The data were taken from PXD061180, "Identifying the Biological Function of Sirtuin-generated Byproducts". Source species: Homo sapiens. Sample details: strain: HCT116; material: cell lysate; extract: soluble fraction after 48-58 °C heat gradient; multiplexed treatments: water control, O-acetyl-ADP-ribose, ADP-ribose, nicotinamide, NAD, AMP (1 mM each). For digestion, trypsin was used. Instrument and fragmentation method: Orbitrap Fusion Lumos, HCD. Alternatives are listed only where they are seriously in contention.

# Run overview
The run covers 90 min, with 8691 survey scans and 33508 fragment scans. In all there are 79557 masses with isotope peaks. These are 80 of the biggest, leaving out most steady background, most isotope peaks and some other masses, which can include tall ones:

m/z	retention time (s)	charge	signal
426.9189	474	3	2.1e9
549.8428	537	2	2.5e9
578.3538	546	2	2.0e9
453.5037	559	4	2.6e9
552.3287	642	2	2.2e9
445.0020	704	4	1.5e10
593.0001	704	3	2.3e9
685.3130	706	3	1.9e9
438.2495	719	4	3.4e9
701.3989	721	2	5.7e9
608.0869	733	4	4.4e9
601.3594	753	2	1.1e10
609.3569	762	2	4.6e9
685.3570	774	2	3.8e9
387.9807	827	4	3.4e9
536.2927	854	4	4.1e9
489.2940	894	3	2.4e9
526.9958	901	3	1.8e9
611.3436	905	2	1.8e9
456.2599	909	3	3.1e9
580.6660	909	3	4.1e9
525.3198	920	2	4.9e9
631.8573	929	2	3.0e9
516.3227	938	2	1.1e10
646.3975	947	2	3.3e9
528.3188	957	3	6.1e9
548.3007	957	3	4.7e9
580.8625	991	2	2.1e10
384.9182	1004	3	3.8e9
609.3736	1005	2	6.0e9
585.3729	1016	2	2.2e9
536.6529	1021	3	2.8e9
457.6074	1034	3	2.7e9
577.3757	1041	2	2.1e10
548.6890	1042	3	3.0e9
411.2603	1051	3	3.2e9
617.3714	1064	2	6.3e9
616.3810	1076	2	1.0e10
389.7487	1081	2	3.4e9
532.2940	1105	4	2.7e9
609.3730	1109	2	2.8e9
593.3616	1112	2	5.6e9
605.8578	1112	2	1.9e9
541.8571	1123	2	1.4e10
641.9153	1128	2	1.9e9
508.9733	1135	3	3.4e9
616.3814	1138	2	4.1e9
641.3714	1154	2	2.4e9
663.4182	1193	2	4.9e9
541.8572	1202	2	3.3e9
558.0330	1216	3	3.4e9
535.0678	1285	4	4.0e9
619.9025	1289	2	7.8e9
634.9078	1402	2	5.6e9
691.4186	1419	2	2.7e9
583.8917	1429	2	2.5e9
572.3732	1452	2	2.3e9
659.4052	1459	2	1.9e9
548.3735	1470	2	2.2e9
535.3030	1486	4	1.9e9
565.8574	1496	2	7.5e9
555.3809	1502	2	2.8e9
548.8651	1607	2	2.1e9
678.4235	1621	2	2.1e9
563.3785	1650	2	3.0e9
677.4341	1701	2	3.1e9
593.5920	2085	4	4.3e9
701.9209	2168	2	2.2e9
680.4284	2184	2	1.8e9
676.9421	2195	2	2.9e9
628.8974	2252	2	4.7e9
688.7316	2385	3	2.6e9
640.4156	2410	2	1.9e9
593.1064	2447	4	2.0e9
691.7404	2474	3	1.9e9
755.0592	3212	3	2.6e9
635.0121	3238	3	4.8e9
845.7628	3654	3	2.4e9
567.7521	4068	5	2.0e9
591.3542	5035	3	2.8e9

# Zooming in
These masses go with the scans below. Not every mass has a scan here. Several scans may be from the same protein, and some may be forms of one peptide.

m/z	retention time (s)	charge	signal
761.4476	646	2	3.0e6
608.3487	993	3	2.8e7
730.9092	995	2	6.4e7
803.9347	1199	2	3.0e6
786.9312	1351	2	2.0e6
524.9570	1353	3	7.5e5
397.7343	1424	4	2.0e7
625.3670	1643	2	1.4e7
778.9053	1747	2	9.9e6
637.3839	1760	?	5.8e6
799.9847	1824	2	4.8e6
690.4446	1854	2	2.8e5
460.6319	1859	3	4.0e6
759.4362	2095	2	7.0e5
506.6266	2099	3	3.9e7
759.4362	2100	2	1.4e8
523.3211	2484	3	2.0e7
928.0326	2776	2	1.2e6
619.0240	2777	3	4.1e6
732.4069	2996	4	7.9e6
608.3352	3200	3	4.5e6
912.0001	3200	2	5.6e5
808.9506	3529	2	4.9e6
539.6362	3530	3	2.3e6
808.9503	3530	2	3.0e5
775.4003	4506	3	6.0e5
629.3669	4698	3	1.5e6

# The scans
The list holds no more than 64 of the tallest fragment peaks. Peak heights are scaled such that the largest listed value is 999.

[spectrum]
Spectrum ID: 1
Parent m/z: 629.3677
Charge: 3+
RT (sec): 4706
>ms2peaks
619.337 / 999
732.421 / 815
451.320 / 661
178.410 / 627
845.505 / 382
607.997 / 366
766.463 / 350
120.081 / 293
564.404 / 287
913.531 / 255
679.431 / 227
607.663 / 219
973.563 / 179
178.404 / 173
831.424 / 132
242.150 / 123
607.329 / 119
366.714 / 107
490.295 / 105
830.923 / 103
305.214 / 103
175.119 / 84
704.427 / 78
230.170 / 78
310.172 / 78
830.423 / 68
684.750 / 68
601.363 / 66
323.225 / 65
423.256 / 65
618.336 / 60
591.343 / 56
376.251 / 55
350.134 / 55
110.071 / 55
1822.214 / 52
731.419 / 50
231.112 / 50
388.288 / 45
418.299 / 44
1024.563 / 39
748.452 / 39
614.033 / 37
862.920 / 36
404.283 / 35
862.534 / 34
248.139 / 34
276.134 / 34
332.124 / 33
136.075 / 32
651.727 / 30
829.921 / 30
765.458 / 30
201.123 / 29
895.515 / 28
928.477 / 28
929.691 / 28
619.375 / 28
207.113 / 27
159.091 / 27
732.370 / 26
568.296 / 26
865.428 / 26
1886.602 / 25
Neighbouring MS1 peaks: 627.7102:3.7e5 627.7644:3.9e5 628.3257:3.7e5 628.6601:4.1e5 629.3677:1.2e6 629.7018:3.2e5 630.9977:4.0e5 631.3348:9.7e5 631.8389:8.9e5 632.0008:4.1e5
First choice: (tmtpro)-ANEILQFSDLK(tmtpro) [high]
Fragment annotation:
451.320: y1
564.404: y2
679.431: y3
766.463: y4
913.531: y5
423.256: y8³⁺
376.251: b1
490.295: b2
619.337: b3
732.421: b4
845.505: b5
973.563: b6
748.452: y4-H2O
895.515: y5-H2O
1024.563: y6-NH3
591.343: a3
704.427: a4
242.150: LQ internal
248.139: QF-CO internal
276.134: QF internal
332.124: FSD-H2O internal
350.134: FSD internal
120.081: Imm-F
305.214: tag ion

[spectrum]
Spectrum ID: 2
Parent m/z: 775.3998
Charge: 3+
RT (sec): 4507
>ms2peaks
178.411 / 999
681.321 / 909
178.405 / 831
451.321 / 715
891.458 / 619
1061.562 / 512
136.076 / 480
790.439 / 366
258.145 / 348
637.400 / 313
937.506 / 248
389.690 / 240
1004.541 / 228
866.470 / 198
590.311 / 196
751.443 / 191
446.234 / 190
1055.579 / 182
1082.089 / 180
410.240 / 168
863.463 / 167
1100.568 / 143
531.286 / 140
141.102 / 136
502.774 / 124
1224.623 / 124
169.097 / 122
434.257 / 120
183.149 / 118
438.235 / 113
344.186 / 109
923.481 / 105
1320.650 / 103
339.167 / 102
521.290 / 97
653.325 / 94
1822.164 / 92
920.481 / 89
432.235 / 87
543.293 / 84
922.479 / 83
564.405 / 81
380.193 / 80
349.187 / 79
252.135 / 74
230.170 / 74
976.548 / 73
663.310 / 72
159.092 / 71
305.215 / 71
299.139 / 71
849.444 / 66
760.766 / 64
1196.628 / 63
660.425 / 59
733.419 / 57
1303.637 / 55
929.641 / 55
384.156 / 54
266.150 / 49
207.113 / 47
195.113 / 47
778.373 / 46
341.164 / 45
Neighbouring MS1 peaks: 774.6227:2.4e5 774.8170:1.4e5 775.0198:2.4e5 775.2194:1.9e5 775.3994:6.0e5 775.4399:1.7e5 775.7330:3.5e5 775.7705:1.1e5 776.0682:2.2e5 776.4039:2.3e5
First choice: (tmtpro)-ESC(cam)PLLGYYADNWK(tmtpro) [high]
Fragment annotation:
451.321: y1
637.400: y2
751.443: y3
866.470: y4
937.506: y5
1100.568: y6
1320.650: y8
434.257: b1
521.290: b2
681.321: b3
778.373: b4
891.458: b5
1004.541: b6
1061.562: b7
1224.623: b8
849.444: y4-NH3
920.481: y5-NH3
1303.637: y8-NH3
663.310: b3-H2O
653.325: a3
863.463: a5
976.548: a6
1196.628: a8
384.156: GYY internal
136.076: Imm-Y
159.092: Imm-W
305.215: tag ion

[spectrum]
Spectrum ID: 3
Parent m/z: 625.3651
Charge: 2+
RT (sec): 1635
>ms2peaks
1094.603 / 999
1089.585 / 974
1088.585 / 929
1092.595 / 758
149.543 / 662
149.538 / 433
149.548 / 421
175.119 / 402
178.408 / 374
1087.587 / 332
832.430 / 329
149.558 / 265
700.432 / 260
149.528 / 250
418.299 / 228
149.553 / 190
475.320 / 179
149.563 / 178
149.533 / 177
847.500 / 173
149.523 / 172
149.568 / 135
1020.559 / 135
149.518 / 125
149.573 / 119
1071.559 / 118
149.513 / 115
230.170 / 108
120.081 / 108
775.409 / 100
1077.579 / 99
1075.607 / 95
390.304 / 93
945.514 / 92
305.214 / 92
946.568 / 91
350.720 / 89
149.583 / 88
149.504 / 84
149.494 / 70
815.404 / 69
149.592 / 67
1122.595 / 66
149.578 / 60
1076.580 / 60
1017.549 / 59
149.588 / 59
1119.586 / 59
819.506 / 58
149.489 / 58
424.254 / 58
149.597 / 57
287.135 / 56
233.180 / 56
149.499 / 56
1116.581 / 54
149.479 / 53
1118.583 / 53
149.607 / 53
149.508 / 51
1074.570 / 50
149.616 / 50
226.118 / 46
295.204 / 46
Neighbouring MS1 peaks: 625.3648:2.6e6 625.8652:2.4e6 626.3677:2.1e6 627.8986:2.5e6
First choice: (tmtpro)-LGPQFVER [high]
Fragment annotation:
175.119: y1
775.409: y6
832.430: y7
418.299: b1
475.320: b2
700.432: b4
847.500: b5
946.568: b6
1075.607: b7
287.135: y2-NH3
815.404: y7-NH3
390.304: a1
819.506: a5
120.081: Imm-F
305.214: tag ion

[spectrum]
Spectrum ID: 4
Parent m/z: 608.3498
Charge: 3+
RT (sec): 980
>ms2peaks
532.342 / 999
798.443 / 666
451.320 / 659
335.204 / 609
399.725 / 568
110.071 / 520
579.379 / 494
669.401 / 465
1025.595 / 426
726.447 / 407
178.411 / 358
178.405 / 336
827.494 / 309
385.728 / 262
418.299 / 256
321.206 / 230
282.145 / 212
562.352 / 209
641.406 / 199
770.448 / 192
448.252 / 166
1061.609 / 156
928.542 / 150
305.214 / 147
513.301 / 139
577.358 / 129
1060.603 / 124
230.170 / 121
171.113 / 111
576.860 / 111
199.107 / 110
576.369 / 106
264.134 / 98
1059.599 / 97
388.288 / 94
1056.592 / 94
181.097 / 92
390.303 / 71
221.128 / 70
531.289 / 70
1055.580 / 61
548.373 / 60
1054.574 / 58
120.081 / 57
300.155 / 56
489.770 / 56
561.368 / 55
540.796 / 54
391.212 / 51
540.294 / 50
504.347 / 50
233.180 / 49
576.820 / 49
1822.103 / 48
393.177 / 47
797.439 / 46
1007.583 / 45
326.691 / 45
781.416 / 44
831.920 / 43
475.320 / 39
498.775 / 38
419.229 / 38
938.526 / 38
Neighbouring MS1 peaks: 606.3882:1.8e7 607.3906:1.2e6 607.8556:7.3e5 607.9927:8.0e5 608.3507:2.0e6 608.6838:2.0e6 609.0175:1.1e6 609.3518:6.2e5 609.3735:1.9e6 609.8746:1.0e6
First choice: (tmtpro)-INHEPTTFQK(tmtpro) [high]
Fragment annotation:
451.320: y1
579.379: y2
726.447: y3
827.494: y4
928.542: y5
1025.595: y6
513.301: y6²⁺
418.299: b1
532.342: b2
669.401: b3
335.204: b3²⁺
798.443: b4
399.725: b4²⁺
448.252: b5²⁺
498.775: b6²⁺
561.368: y2-H2O
562.352: y2-NH3
1007.583: y6-H2O
326.691: b3-NH3²⁺
781.416: b4-NH3
391.212: b4-NH3²⁺
489.770: b6-H2O²⁺
540.294: b7-H2O²⁺
390.303: a1
504.347: a2
641.406: a3
770.448: a4
171.113: PT-CO internal
181.097: PT-H2O internal
199.107: PT internal
282.145: PTT-H2O internal
300.155: PTT internal
110.071: Imm-H
120.081: Imm-F
305.214: tag ion
540.796: b7-H2O²⁺ 13C

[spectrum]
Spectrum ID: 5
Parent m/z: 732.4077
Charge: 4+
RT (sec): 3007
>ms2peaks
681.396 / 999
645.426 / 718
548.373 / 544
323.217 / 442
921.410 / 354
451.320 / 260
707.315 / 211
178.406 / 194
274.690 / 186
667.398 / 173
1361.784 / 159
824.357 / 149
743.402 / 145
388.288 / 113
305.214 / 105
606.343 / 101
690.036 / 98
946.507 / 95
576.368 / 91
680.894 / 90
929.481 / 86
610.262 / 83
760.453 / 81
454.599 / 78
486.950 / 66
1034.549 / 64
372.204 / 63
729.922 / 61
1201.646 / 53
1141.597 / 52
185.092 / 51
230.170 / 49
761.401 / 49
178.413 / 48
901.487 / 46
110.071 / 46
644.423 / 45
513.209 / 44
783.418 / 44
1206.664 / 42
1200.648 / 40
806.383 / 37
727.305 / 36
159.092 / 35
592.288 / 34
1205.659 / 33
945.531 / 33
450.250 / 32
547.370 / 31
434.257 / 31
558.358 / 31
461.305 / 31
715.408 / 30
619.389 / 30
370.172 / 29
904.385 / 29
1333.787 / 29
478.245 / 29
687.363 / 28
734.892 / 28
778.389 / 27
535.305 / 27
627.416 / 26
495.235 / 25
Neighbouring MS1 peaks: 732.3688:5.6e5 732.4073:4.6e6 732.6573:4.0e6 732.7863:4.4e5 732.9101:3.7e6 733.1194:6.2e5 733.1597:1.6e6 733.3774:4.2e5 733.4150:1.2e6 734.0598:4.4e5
First choice: (tmtpro)-ETAHWK(tmtpro)PPPWNDVDPPK(tmtpro) [high]
Fragment annotation:
451.320: y1
548.373: y2
274.690: y2²⁺
645.426: y3
323.217: y3²⁺
760.453: y4
734.892: y10²⁺
783.418: y11²⁺
434.257: b1
535.305: b2
606.343: b3
743.402: b4
372.204: b4²⁺
929.481: b5
1361.784: b6
681.396: b6²⁺
454.599: b6³⁺
729.922: b7²⁺
486.950: b7³⁺
1034.549: b12²⁺
690.036: b12³⁺
1141.597: b14²⁺
761.401: b14³⁺
627.416: y3-H2O
715.408: a4
901.487: a5
1333.787: a6
478.245: PPPW internal
495.235: PPWN internal
513.209: PWND internal
592.288: PPPWN internal
610.262: PPWND internal
619.389: WK(tmtpro) internal
707.315: PPPWND internal
727.305: PWNDVD internal
110.071: Imm-H
159.092: Imm-W
305.214: tag ion

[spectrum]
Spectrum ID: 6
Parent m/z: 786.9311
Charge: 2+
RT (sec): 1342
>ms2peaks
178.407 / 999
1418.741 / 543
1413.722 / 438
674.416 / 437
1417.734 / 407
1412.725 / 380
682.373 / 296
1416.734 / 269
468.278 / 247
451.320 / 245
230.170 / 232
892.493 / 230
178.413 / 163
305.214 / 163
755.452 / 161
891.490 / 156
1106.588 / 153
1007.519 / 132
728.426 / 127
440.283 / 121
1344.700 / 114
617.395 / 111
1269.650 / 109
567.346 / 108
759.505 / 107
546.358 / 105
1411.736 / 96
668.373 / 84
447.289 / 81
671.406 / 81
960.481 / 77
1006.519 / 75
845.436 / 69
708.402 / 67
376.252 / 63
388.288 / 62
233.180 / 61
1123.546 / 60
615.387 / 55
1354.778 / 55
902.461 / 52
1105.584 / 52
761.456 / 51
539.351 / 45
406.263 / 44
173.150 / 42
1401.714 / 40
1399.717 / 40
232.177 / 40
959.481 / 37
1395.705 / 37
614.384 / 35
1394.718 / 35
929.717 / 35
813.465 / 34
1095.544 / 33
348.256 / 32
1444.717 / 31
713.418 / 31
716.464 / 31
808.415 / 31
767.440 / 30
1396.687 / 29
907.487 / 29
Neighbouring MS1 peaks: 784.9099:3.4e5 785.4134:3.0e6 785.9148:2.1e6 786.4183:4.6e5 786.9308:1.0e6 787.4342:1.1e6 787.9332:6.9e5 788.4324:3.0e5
First choice: (tmtpro)-YVDYGGYK(tmtpro) [high]
Fragment annotation:
451.320: y1
614.384: y2
671.406: y3
728.426: y4
891.490: y5
1006.519: y6
1105.584: y7
468.278: b1
567.346: b2
682.373: b3
845.436: b4
902.461: b5
959.481: b6
440.283: a1
539.351: a2
305.214: tag ion

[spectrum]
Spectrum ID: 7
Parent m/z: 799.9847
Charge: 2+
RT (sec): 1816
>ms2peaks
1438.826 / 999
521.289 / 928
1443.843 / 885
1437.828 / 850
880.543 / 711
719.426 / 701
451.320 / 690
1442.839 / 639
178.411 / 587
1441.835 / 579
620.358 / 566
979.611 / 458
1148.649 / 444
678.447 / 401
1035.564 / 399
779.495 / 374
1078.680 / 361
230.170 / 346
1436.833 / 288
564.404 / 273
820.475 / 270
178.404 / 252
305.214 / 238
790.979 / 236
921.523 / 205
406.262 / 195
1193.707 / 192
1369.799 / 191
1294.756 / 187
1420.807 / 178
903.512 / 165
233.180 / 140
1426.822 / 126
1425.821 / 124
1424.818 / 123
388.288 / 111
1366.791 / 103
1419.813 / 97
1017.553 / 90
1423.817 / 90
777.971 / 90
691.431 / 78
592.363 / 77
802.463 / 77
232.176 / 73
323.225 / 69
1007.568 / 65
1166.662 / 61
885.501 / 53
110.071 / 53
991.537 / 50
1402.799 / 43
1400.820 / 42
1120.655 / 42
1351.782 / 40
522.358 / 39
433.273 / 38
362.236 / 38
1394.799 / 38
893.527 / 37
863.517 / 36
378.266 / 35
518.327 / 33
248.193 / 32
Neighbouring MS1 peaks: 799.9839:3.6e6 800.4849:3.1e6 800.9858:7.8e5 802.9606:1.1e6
First choice: (tmtpro)-TDVVTTNLK(tmtpro) [high]
Fragment annotation:
451.320: y1
564.404: y2
678.447: y3
779.495: y4
880.543: y5
979.611: y6
1078.680: y7
1193.707: y8
406.262: b1
521.289: b2
620.358: b3
719.426: b4
820.475: b5
921.523: b6
1035.564: b7
1148.649: b8
863.517: y5-NH3
802.463: b5-H2O
903.512: b6-H2O
1017.553: b7-H2O
378.266: a1
592.363: a3
691.431: a4
893.527: a6
1007.568: a7
1120.655: a8
790.979: parent-H2O²⁺
305.214: tag ion

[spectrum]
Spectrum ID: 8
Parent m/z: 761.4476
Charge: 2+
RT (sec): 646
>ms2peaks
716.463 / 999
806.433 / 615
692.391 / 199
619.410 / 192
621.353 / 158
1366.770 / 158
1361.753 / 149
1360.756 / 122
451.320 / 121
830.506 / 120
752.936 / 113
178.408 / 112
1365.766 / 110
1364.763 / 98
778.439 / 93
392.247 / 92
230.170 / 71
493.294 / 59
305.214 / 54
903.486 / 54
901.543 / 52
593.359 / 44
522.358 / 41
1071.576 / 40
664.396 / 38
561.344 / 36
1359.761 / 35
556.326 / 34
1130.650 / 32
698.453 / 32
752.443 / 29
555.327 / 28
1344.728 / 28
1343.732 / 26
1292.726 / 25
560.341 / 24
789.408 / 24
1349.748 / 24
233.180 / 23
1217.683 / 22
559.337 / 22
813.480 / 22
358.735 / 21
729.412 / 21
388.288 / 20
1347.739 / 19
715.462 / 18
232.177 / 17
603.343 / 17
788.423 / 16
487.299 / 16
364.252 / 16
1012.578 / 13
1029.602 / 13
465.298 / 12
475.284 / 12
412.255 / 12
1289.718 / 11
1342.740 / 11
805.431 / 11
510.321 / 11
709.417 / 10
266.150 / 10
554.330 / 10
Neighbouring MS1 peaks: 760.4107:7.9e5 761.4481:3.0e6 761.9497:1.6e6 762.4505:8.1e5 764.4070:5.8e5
First choice: (tmtpro)-STQANPPAK(tmtpro) [high]
Fragment annotation:
451.320: y1
522.358: y2
619.410: y3
716.463: y4
358.735: y4²⁺
830.506: y5
901.543: y6
1029.602: y7
1130.650: y8
392.247: b1
493.294: b2
621.353: b3
692.391: b4
806.433: b5
903.486: b6
1071.576: b8
698.453: y4-H2O
813.480: y5-NH3
1012.578: y7-NH3
475.284: b2-H2O
603.343: b3-H2O
788.423: b5-H2O
789.408: b5-NH3
364.252: a1
465.298: a2
593.359: a3
664.396: a4
778.439: a5
752.443: parent-H2O²⁺
752.936: parent-NH3²⁺
266.150: PPA internal
305.214: tag ion

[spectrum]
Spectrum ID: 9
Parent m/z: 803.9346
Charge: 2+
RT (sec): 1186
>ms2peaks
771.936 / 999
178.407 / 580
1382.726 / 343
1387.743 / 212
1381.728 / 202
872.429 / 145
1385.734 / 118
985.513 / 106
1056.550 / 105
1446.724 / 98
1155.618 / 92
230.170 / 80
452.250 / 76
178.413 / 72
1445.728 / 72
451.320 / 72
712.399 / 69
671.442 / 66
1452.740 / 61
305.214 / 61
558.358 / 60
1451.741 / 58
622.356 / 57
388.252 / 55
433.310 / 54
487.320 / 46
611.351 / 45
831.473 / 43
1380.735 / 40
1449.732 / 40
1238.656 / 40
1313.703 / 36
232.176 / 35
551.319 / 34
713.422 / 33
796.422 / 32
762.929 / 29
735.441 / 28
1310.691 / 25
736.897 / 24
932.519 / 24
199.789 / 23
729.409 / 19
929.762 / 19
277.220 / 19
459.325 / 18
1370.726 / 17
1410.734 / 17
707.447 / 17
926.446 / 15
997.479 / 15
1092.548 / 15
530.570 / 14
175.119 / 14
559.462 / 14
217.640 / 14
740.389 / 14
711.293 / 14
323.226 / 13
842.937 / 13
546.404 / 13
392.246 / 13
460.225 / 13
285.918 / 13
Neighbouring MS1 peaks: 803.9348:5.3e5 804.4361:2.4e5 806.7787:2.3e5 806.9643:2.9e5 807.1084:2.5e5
First choice: (tmtpro)-M(ox)VALC(cam)TC(cam)K(tmtpro) [high]
Fragment annotation:
451.320: y1
611.351: y2
712.399: y3
872.429: y4
985.513: y5
1056.550: y6
1155.618: y7
452.250: b1
551.319: b2
622.356: b3
735.441: b4
433.310: y1-H2O
487.320: b2-CH4SO
558.358: b3-CH4SO
671.442: b4-CH4SO
831.473: b5-CH4SO
932.519: b6-CH4SO
1092.548: b7-CH4SO
707.447: a4
771.936: parent-CH4SO²⁺
305.214: tag ion

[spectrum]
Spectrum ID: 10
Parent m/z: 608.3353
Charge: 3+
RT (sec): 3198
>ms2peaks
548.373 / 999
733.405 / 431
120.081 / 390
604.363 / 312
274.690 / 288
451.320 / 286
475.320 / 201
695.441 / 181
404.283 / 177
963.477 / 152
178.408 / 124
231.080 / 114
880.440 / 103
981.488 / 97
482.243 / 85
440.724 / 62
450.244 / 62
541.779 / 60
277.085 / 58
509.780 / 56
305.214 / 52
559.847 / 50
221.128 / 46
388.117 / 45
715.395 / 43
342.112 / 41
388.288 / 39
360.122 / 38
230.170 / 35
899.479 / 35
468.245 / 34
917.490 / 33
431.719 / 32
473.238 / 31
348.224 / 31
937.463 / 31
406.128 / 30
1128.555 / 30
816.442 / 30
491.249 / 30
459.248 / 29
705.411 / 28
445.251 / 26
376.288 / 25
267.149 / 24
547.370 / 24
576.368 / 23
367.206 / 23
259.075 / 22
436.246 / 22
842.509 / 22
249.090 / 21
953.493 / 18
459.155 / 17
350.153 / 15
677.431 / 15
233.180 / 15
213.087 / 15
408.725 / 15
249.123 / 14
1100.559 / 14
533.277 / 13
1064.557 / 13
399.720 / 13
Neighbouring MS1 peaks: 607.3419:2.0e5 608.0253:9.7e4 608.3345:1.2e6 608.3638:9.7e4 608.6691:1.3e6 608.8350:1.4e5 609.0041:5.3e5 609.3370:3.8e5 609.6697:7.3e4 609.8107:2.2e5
First choice: (tmtpro)-VAEEM(ox)TFFPK(tmtpro) [high]
Fragment annotation:
451.320: y1
548.373: y2
274.690: y2²⁺
695.441: y3
348.224: y3²⁺
842.509: y4
404.283: b1
475.320: b2
604.363: b3
733.405: b4
880.440: b5
981.488: b6
1128.555: b7
677.431: y3-H2O
715.395: b4-H2O
816.442: b5-CH4SO
917.490: b6-CH4SO
963.477: b6-H2O
1064.557: b7-CH4SO
376.288: a1
576.368: a3
705.411: a4
953.493: a6
1100.559: a7
221.128: TF-CO internal
231.080: M(ox)T-H2O internal
249.090: M(ox)T internal
249.123: TF internal
259.075: EM(ox)-H2O internal
277.085: EM(ox) internal
388.117: EEM(ox)-H2O internal
406.128: EEM(ox) internal
120.081: Imm-F
305.214: tag ion

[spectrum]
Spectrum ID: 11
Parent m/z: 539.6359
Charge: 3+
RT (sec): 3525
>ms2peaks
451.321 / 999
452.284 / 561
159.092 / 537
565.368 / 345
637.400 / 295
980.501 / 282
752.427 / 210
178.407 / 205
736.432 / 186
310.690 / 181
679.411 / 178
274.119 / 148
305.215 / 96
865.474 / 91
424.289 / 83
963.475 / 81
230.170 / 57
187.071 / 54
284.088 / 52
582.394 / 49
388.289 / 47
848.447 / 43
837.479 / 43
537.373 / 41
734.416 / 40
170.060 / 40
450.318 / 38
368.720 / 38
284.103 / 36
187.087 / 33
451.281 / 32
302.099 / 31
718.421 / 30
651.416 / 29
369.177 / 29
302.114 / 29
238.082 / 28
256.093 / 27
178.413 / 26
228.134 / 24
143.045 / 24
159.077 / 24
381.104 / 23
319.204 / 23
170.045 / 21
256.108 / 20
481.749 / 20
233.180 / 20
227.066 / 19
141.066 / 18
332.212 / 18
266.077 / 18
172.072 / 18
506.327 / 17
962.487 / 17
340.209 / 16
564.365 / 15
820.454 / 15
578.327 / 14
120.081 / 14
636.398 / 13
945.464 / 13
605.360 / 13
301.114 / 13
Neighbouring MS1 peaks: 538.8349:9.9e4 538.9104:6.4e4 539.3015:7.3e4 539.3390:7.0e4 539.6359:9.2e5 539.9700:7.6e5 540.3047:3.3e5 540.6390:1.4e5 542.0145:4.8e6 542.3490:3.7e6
First choice: (tmtpro)-FLNGEDWK(tmtpro) [high]
Fragment annotation:
451.321: y1
637.400: y2
319.204: y2²⁺
752.427: y3
452.284: b1
565.368: b2
679.411: b3
736.432: b4
865.474: b5
980.501: b6
310.690: y2-NH3²⁺
734.416: y3-H2O
718.421: b4-H2O
848.447: b5-NH3
962.487: b6-H2O
963.475: b6-NH3
424.289: a1
537.373: a2
651.416: a3
837.479: a5
159.077: GE-CO internal
172.072: NG internal
187.071: GE internal
228.134: LN internal
274.119: DW-CO internal
284.088: GED-H2O internal
301.114: NGE internal
302.099: GED internal
302.114: DW internal
120.081: Imm-F
159.092: Imm-W
305.215: tag ion

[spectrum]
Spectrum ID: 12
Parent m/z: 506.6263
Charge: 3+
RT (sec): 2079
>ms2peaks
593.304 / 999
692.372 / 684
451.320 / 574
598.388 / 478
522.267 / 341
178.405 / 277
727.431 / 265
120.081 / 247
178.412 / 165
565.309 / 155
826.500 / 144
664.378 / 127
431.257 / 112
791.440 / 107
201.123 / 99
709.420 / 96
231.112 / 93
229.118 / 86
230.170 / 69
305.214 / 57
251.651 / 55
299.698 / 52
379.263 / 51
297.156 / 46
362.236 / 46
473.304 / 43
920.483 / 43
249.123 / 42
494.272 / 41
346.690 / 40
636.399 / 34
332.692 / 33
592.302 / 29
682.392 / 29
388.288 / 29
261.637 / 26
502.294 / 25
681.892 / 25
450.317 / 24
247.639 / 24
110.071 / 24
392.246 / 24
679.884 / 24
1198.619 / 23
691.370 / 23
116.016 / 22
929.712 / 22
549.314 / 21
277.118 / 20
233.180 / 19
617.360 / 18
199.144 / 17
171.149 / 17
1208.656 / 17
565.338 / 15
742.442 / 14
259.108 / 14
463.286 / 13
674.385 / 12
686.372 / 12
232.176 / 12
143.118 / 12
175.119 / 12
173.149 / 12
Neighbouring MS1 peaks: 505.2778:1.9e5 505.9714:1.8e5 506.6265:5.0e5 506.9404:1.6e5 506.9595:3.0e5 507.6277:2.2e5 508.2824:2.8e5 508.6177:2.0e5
First choice: (tmtpro)-GC(cam)AVVEFK(tmtpro) [high]
Fragment annotation:
451.320: y1
598.388: y2
299.698: y2²⁺
727.431: y3
826.500: y4
463.286: y5²⁺
362.236: b1
522.267: b2
593.304: b3
692.372: b4
791.440: b5
920.483: b6
709.420: y3-H2O
494.272: a2
565.309: a3
664.378: a4
171.149: VV-CO internal
199.144: VV internal
201.123: VE-CO internal
229.118: VE internal
249.123: EF-CO internal
259.108: EF-H2O internal
277.118: EF internal
120.081: Imm-F
305.214: tag ion

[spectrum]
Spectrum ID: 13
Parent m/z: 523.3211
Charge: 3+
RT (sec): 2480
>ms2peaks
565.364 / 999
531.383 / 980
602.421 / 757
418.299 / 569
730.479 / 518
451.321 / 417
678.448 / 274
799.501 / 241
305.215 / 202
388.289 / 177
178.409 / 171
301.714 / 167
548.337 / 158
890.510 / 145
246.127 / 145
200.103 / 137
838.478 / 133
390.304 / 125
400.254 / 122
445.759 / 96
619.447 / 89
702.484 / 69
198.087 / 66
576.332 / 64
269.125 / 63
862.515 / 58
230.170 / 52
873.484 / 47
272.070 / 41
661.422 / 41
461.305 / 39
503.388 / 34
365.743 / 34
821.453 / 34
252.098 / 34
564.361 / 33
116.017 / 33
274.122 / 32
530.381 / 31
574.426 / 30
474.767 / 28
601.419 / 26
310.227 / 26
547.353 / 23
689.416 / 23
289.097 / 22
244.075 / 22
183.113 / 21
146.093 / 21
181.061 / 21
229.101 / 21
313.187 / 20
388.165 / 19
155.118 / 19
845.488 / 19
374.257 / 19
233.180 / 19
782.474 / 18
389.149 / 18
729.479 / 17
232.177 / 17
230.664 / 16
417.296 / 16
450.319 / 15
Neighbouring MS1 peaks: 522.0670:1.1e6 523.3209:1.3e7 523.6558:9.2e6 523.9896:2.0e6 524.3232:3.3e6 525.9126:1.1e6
First choice: (tmtpro)-IIAQC(cam)LNK(tmtpro) [high]
Fragment annotation:
451.321: y1
565.364: y2
678.448: y3
838.478: y4
418.299: b1
531.383: b2
602.421: b3
730.479: b4
890.510: b5
547.353: y2-H2O
548.337: y2-NH3
661.422: y3-NH3
821.453: y4-NH3
873.484: b5-NH3
390.304: a1
503.388: a2
574.426: a3
702.484: a4
862.515: a5
200.103: AQ internal
246.127: C(cam)L-CO internal
274.122: C(cam)L internal
289.097: QC(cam) internal
313.187: IAQ internal
388.165: C(cam)LN internal
305.215: tag ion

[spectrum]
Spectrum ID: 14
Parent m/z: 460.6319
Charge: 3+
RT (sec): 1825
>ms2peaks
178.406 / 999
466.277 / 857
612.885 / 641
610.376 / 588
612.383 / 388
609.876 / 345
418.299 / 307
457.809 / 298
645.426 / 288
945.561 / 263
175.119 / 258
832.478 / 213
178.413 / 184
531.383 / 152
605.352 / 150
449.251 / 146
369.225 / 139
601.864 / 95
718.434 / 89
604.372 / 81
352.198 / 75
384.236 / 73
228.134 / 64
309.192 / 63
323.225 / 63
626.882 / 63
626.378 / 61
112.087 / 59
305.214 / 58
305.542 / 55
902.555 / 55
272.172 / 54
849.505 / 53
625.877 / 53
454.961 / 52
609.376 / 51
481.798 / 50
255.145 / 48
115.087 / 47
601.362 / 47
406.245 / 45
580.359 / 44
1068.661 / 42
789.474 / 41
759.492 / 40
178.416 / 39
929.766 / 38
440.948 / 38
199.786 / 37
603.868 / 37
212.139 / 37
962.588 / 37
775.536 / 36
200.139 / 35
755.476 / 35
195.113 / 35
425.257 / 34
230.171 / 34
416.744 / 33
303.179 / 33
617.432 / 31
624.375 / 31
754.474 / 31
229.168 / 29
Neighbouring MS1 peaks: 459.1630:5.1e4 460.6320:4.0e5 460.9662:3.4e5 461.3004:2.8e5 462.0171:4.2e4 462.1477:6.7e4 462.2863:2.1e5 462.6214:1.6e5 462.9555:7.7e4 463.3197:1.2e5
First choice: (tmtpro)-LLNIRPPPR [high]
Fragment annotation:
175.119: y1
272.172: y2
369.225: y3
466.277: y4
849.505: y7
425.257: y7²⁺
962.588: y8
481.798: y8²⁺
418.299: b1
531.383: b2
645.426: b3
457.809: b5²⁺
255.145: y2-NH3
352.198: y3-NH3
449.251: y4-NH3
605.352: y5-NH3
303.179: y5-NH3²⁺
718.434: y6-NH3
832.478: y7-NH3
416.744: y7-NH3²⁺
945.561: y8-NH3
617.432: a3
454.961: parent-NH3³⁺
195.113: PP internal
200.139: LN-CO internal
228.134: LN internal
384.236: NIR internal
112.087: Imm-R-NH3
305.214: tag ion

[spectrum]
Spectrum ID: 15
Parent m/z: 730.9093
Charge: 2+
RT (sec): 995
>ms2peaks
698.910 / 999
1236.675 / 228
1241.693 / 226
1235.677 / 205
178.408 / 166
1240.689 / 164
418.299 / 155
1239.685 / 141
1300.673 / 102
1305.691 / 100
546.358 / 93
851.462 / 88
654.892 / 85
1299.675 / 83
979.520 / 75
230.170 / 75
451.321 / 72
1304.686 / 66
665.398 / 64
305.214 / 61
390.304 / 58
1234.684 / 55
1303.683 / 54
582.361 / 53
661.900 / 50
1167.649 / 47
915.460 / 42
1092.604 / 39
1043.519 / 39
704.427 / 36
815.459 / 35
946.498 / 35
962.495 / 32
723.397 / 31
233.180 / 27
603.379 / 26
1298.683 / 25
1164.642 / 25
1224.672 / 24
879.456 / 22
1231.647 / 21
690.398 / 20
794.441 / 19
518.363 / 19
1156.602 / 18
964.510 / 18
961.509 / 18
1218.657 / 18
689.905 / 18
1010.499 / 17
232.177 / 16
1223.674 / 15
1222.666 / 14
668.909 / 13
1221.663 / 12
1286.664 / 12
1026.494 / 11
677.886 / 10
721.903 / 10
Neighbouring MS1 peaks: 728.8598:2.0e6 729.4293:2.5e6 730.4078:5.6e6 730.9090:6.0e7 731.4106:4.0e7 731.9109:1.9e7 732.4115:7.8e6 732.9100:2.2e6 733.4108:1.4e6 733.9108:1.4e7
First choice: (tmtpro)-LQGEM(ox)MK(tmtpro) [fairly high]
Fragment annotation:
451.321: y1
582.361: y2
915.460: y5
1043.519: y6
418.299: b1
546.358: b2
603.379: b3
879.456: b5
1010.499: b6
665.398: y3-CH4SO
794.441: y4-CH4SO
979.520: y6-CH4SO
1026.494: y6-NH3
815.459: b5-CH4SO
946.498: b6-CH4SO
390.304: a1
518.363: a2
851.462: a5
698.910: parent-CH4SO²⁺
721.903: parent-H2O²⁺
305.214: tag ion

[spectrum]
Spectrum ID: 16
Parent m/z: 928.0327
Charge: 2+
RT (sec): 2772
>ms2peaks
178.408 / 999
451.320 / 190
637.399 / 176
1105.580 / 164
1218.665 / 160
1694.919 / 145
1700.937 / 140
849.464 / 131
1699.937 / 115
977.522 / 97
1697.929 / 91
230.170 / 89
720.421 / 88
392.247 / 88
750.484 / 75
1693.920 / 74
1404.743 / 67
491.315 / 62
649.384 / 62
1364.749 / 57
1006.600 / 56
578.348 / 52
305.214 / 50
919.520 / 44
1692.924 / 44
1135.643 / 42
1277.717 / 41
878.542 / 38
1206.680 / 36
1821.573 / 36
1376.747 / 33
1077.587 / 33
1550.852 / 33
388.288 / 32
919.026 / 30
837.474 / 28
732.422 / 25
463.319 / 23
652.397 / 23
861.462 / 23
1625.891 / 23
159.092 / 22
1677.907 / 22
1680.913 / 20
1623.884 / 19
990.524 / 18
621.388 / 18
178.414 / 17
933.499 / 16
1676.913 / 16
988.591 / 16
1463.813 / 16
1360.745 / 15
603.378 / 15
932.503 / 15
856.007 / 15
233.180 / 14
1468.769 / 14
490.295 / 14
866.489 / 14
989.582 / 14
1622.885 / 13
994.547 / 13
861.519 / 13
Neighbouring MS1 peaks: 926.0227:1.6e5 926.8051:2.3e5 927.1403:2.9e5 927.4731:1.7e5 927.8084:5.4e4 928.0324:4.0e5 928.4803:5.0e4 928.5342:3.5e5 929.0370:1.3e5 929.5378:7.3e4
First choice: (tmtpro)-SVSAAEQQLWK(tmtpro) [high]
Fragment annotation:
451.320: y1
637.399: y2
750.484: y3
878.542: y4
1006.600: y5
1135.643: y6
1206.680: y7
1277.717: y8
1364.749: y9
1463.813: y10
392.247: b1
491.315: b2
578.348: b3
649.384: b4
720.421: b5
849.464: b6
977.522: b7
1105.580: b8
1218.665: b9
1404.743: b10
861.519: y4-NH3
989.582: y5-NH3
463.319: a2
621.388: a4
1077.587: a8
1376.747: a10
919.026: parent-H2O²⁺
919.520: parent-NH3²⁺
159.092: Imm-W
305.214: tag ion

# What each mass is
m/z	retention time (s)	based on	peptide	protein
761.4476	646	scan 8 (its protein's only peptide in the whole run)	(tmtpro)-STQANPPAK(tmtpro)	TOX2 (rests on one peptide)
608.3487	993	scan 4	(tmtpro)-INHEPTTFQK(tmtpro)	LIPH
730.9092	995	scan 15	(tmtpro)-LQGEM(ox)MK(tmtpro)	VAPA
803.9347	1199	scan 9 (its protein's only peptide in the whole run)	(tmtpro)-M(ox)VALC(cam)TC(cam)K(tmtpro)	CISD3 (rests on one peptide)
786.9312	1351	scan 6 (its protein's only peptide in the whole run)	(tmtpro)-YVDYGGYK(tmtpro)	AKAP1 (rests on one peptide)
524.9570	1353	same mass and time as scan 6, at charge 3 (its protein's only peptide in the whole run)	(tmtpro)-YVDYGGYK(tmtpro)	AKAP1 (rests on one peptide)
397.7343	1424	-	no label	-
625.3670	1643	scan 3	(tmtpro)-LGPQFVER	NT5C
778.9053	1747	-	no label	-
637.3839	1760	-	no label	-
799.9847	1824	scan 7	(tmtpro)-TDVVTTNLK(tmtpro)	VAPA (or a close relative)
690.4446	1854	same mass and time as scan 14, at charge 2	(tmtpro)-LLNIRPPPR	NDUFS2
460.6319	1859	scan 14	(tmtpro)-LLNIRPPPR	NDUFS2
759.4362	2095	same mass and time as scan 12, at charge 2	(tmtpro)-GC(cam)AVVEFK(tmtpro)	HNRNPM
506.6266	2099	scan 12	(tmtpro)-GC(cam)AVVEFK(tmtpro)	HNRNPM
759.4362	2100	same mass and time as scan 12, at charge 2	(tmtpro)-GC(cam)AVVEFK(tmtpro)	HNRNPM
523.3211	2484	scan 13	(tmtpro)-IIAQC(cam)LNK(tmtpro)	NDUFS2
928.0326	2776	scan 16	(tmtpro)-SVSAAEQQLWK(tmtpro)	EDRF1
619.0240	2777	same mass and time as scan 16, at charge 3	(tmtpro)-SVSAAEQQLWK(tmtpro)	EDRF1
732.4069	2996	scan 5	(tmtpro)-ETAHWK(tmtpro)PPPWNDVDPPK(tmtpro)	NDUFS2
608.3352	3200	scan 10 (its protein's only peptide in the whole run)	(tmtpro)-VAEEM(ox)TFFPK(tmtpro)	TOR1A (rests on one peptide)
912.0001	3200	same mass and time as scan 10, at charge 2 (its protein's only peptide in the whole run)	(tmtpro)-VAEEM(ox)TFFPK(tmtpro)	TOR1A (rests on one peptide)
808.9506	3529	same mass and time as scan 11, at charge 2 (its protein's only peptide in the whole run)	(tmtpro)-FLNGEDWK(tmtpro)	CLCC1 (rests on one peptide)
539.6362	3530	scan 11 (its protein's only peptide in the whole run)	(tmtpro)-FLNGEDWK(tmtpro)	CLCC1 (rests on one peptide)
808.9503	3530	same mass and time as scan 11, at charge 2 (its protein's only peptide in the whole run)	(tmtpro)-FLNGEDWK(tmtpro)	CLCC1 (rests on one peptide)
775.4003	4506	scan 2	(tmtpro)-ESC(cam)PLLGYYADNWK(tmtpro)	LIPH
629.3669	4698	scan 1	(tmtpro)-ANEILQFSDLK(tmtpro)	EDRF1

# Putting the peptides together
- Scans 1 and 16: 2 peptides of Erythroid differentiation-related factor 1 (EDRF1, Q3B7T1). These scans cover residues 816-826 and 867-877 of its 1238 residues.
- Scans 2 and 4: 2 peptides of Lipase member H (LIPH, Q8WWY8). These scans cover residues 290-303 and 363-372 of its 451 residues.
- Scans 5, 13 and 14: 3 peptides of NADH dehydrogenase [ubiquinone] iron-sulfur protein 2, mitochondrial (NDUFS2, O75306). These scans cover residues 57-73, 158-166 and 343-350 of its 463 residues.
- Scans 7 and 15: 2 peptides of Vesicle-associated membrane protein-associated protein A (VAPA, Q9P0L0). These scans cover residues 30-38 and 182-188 of its 249 residues. 1 of the peptides could also come from a close relative.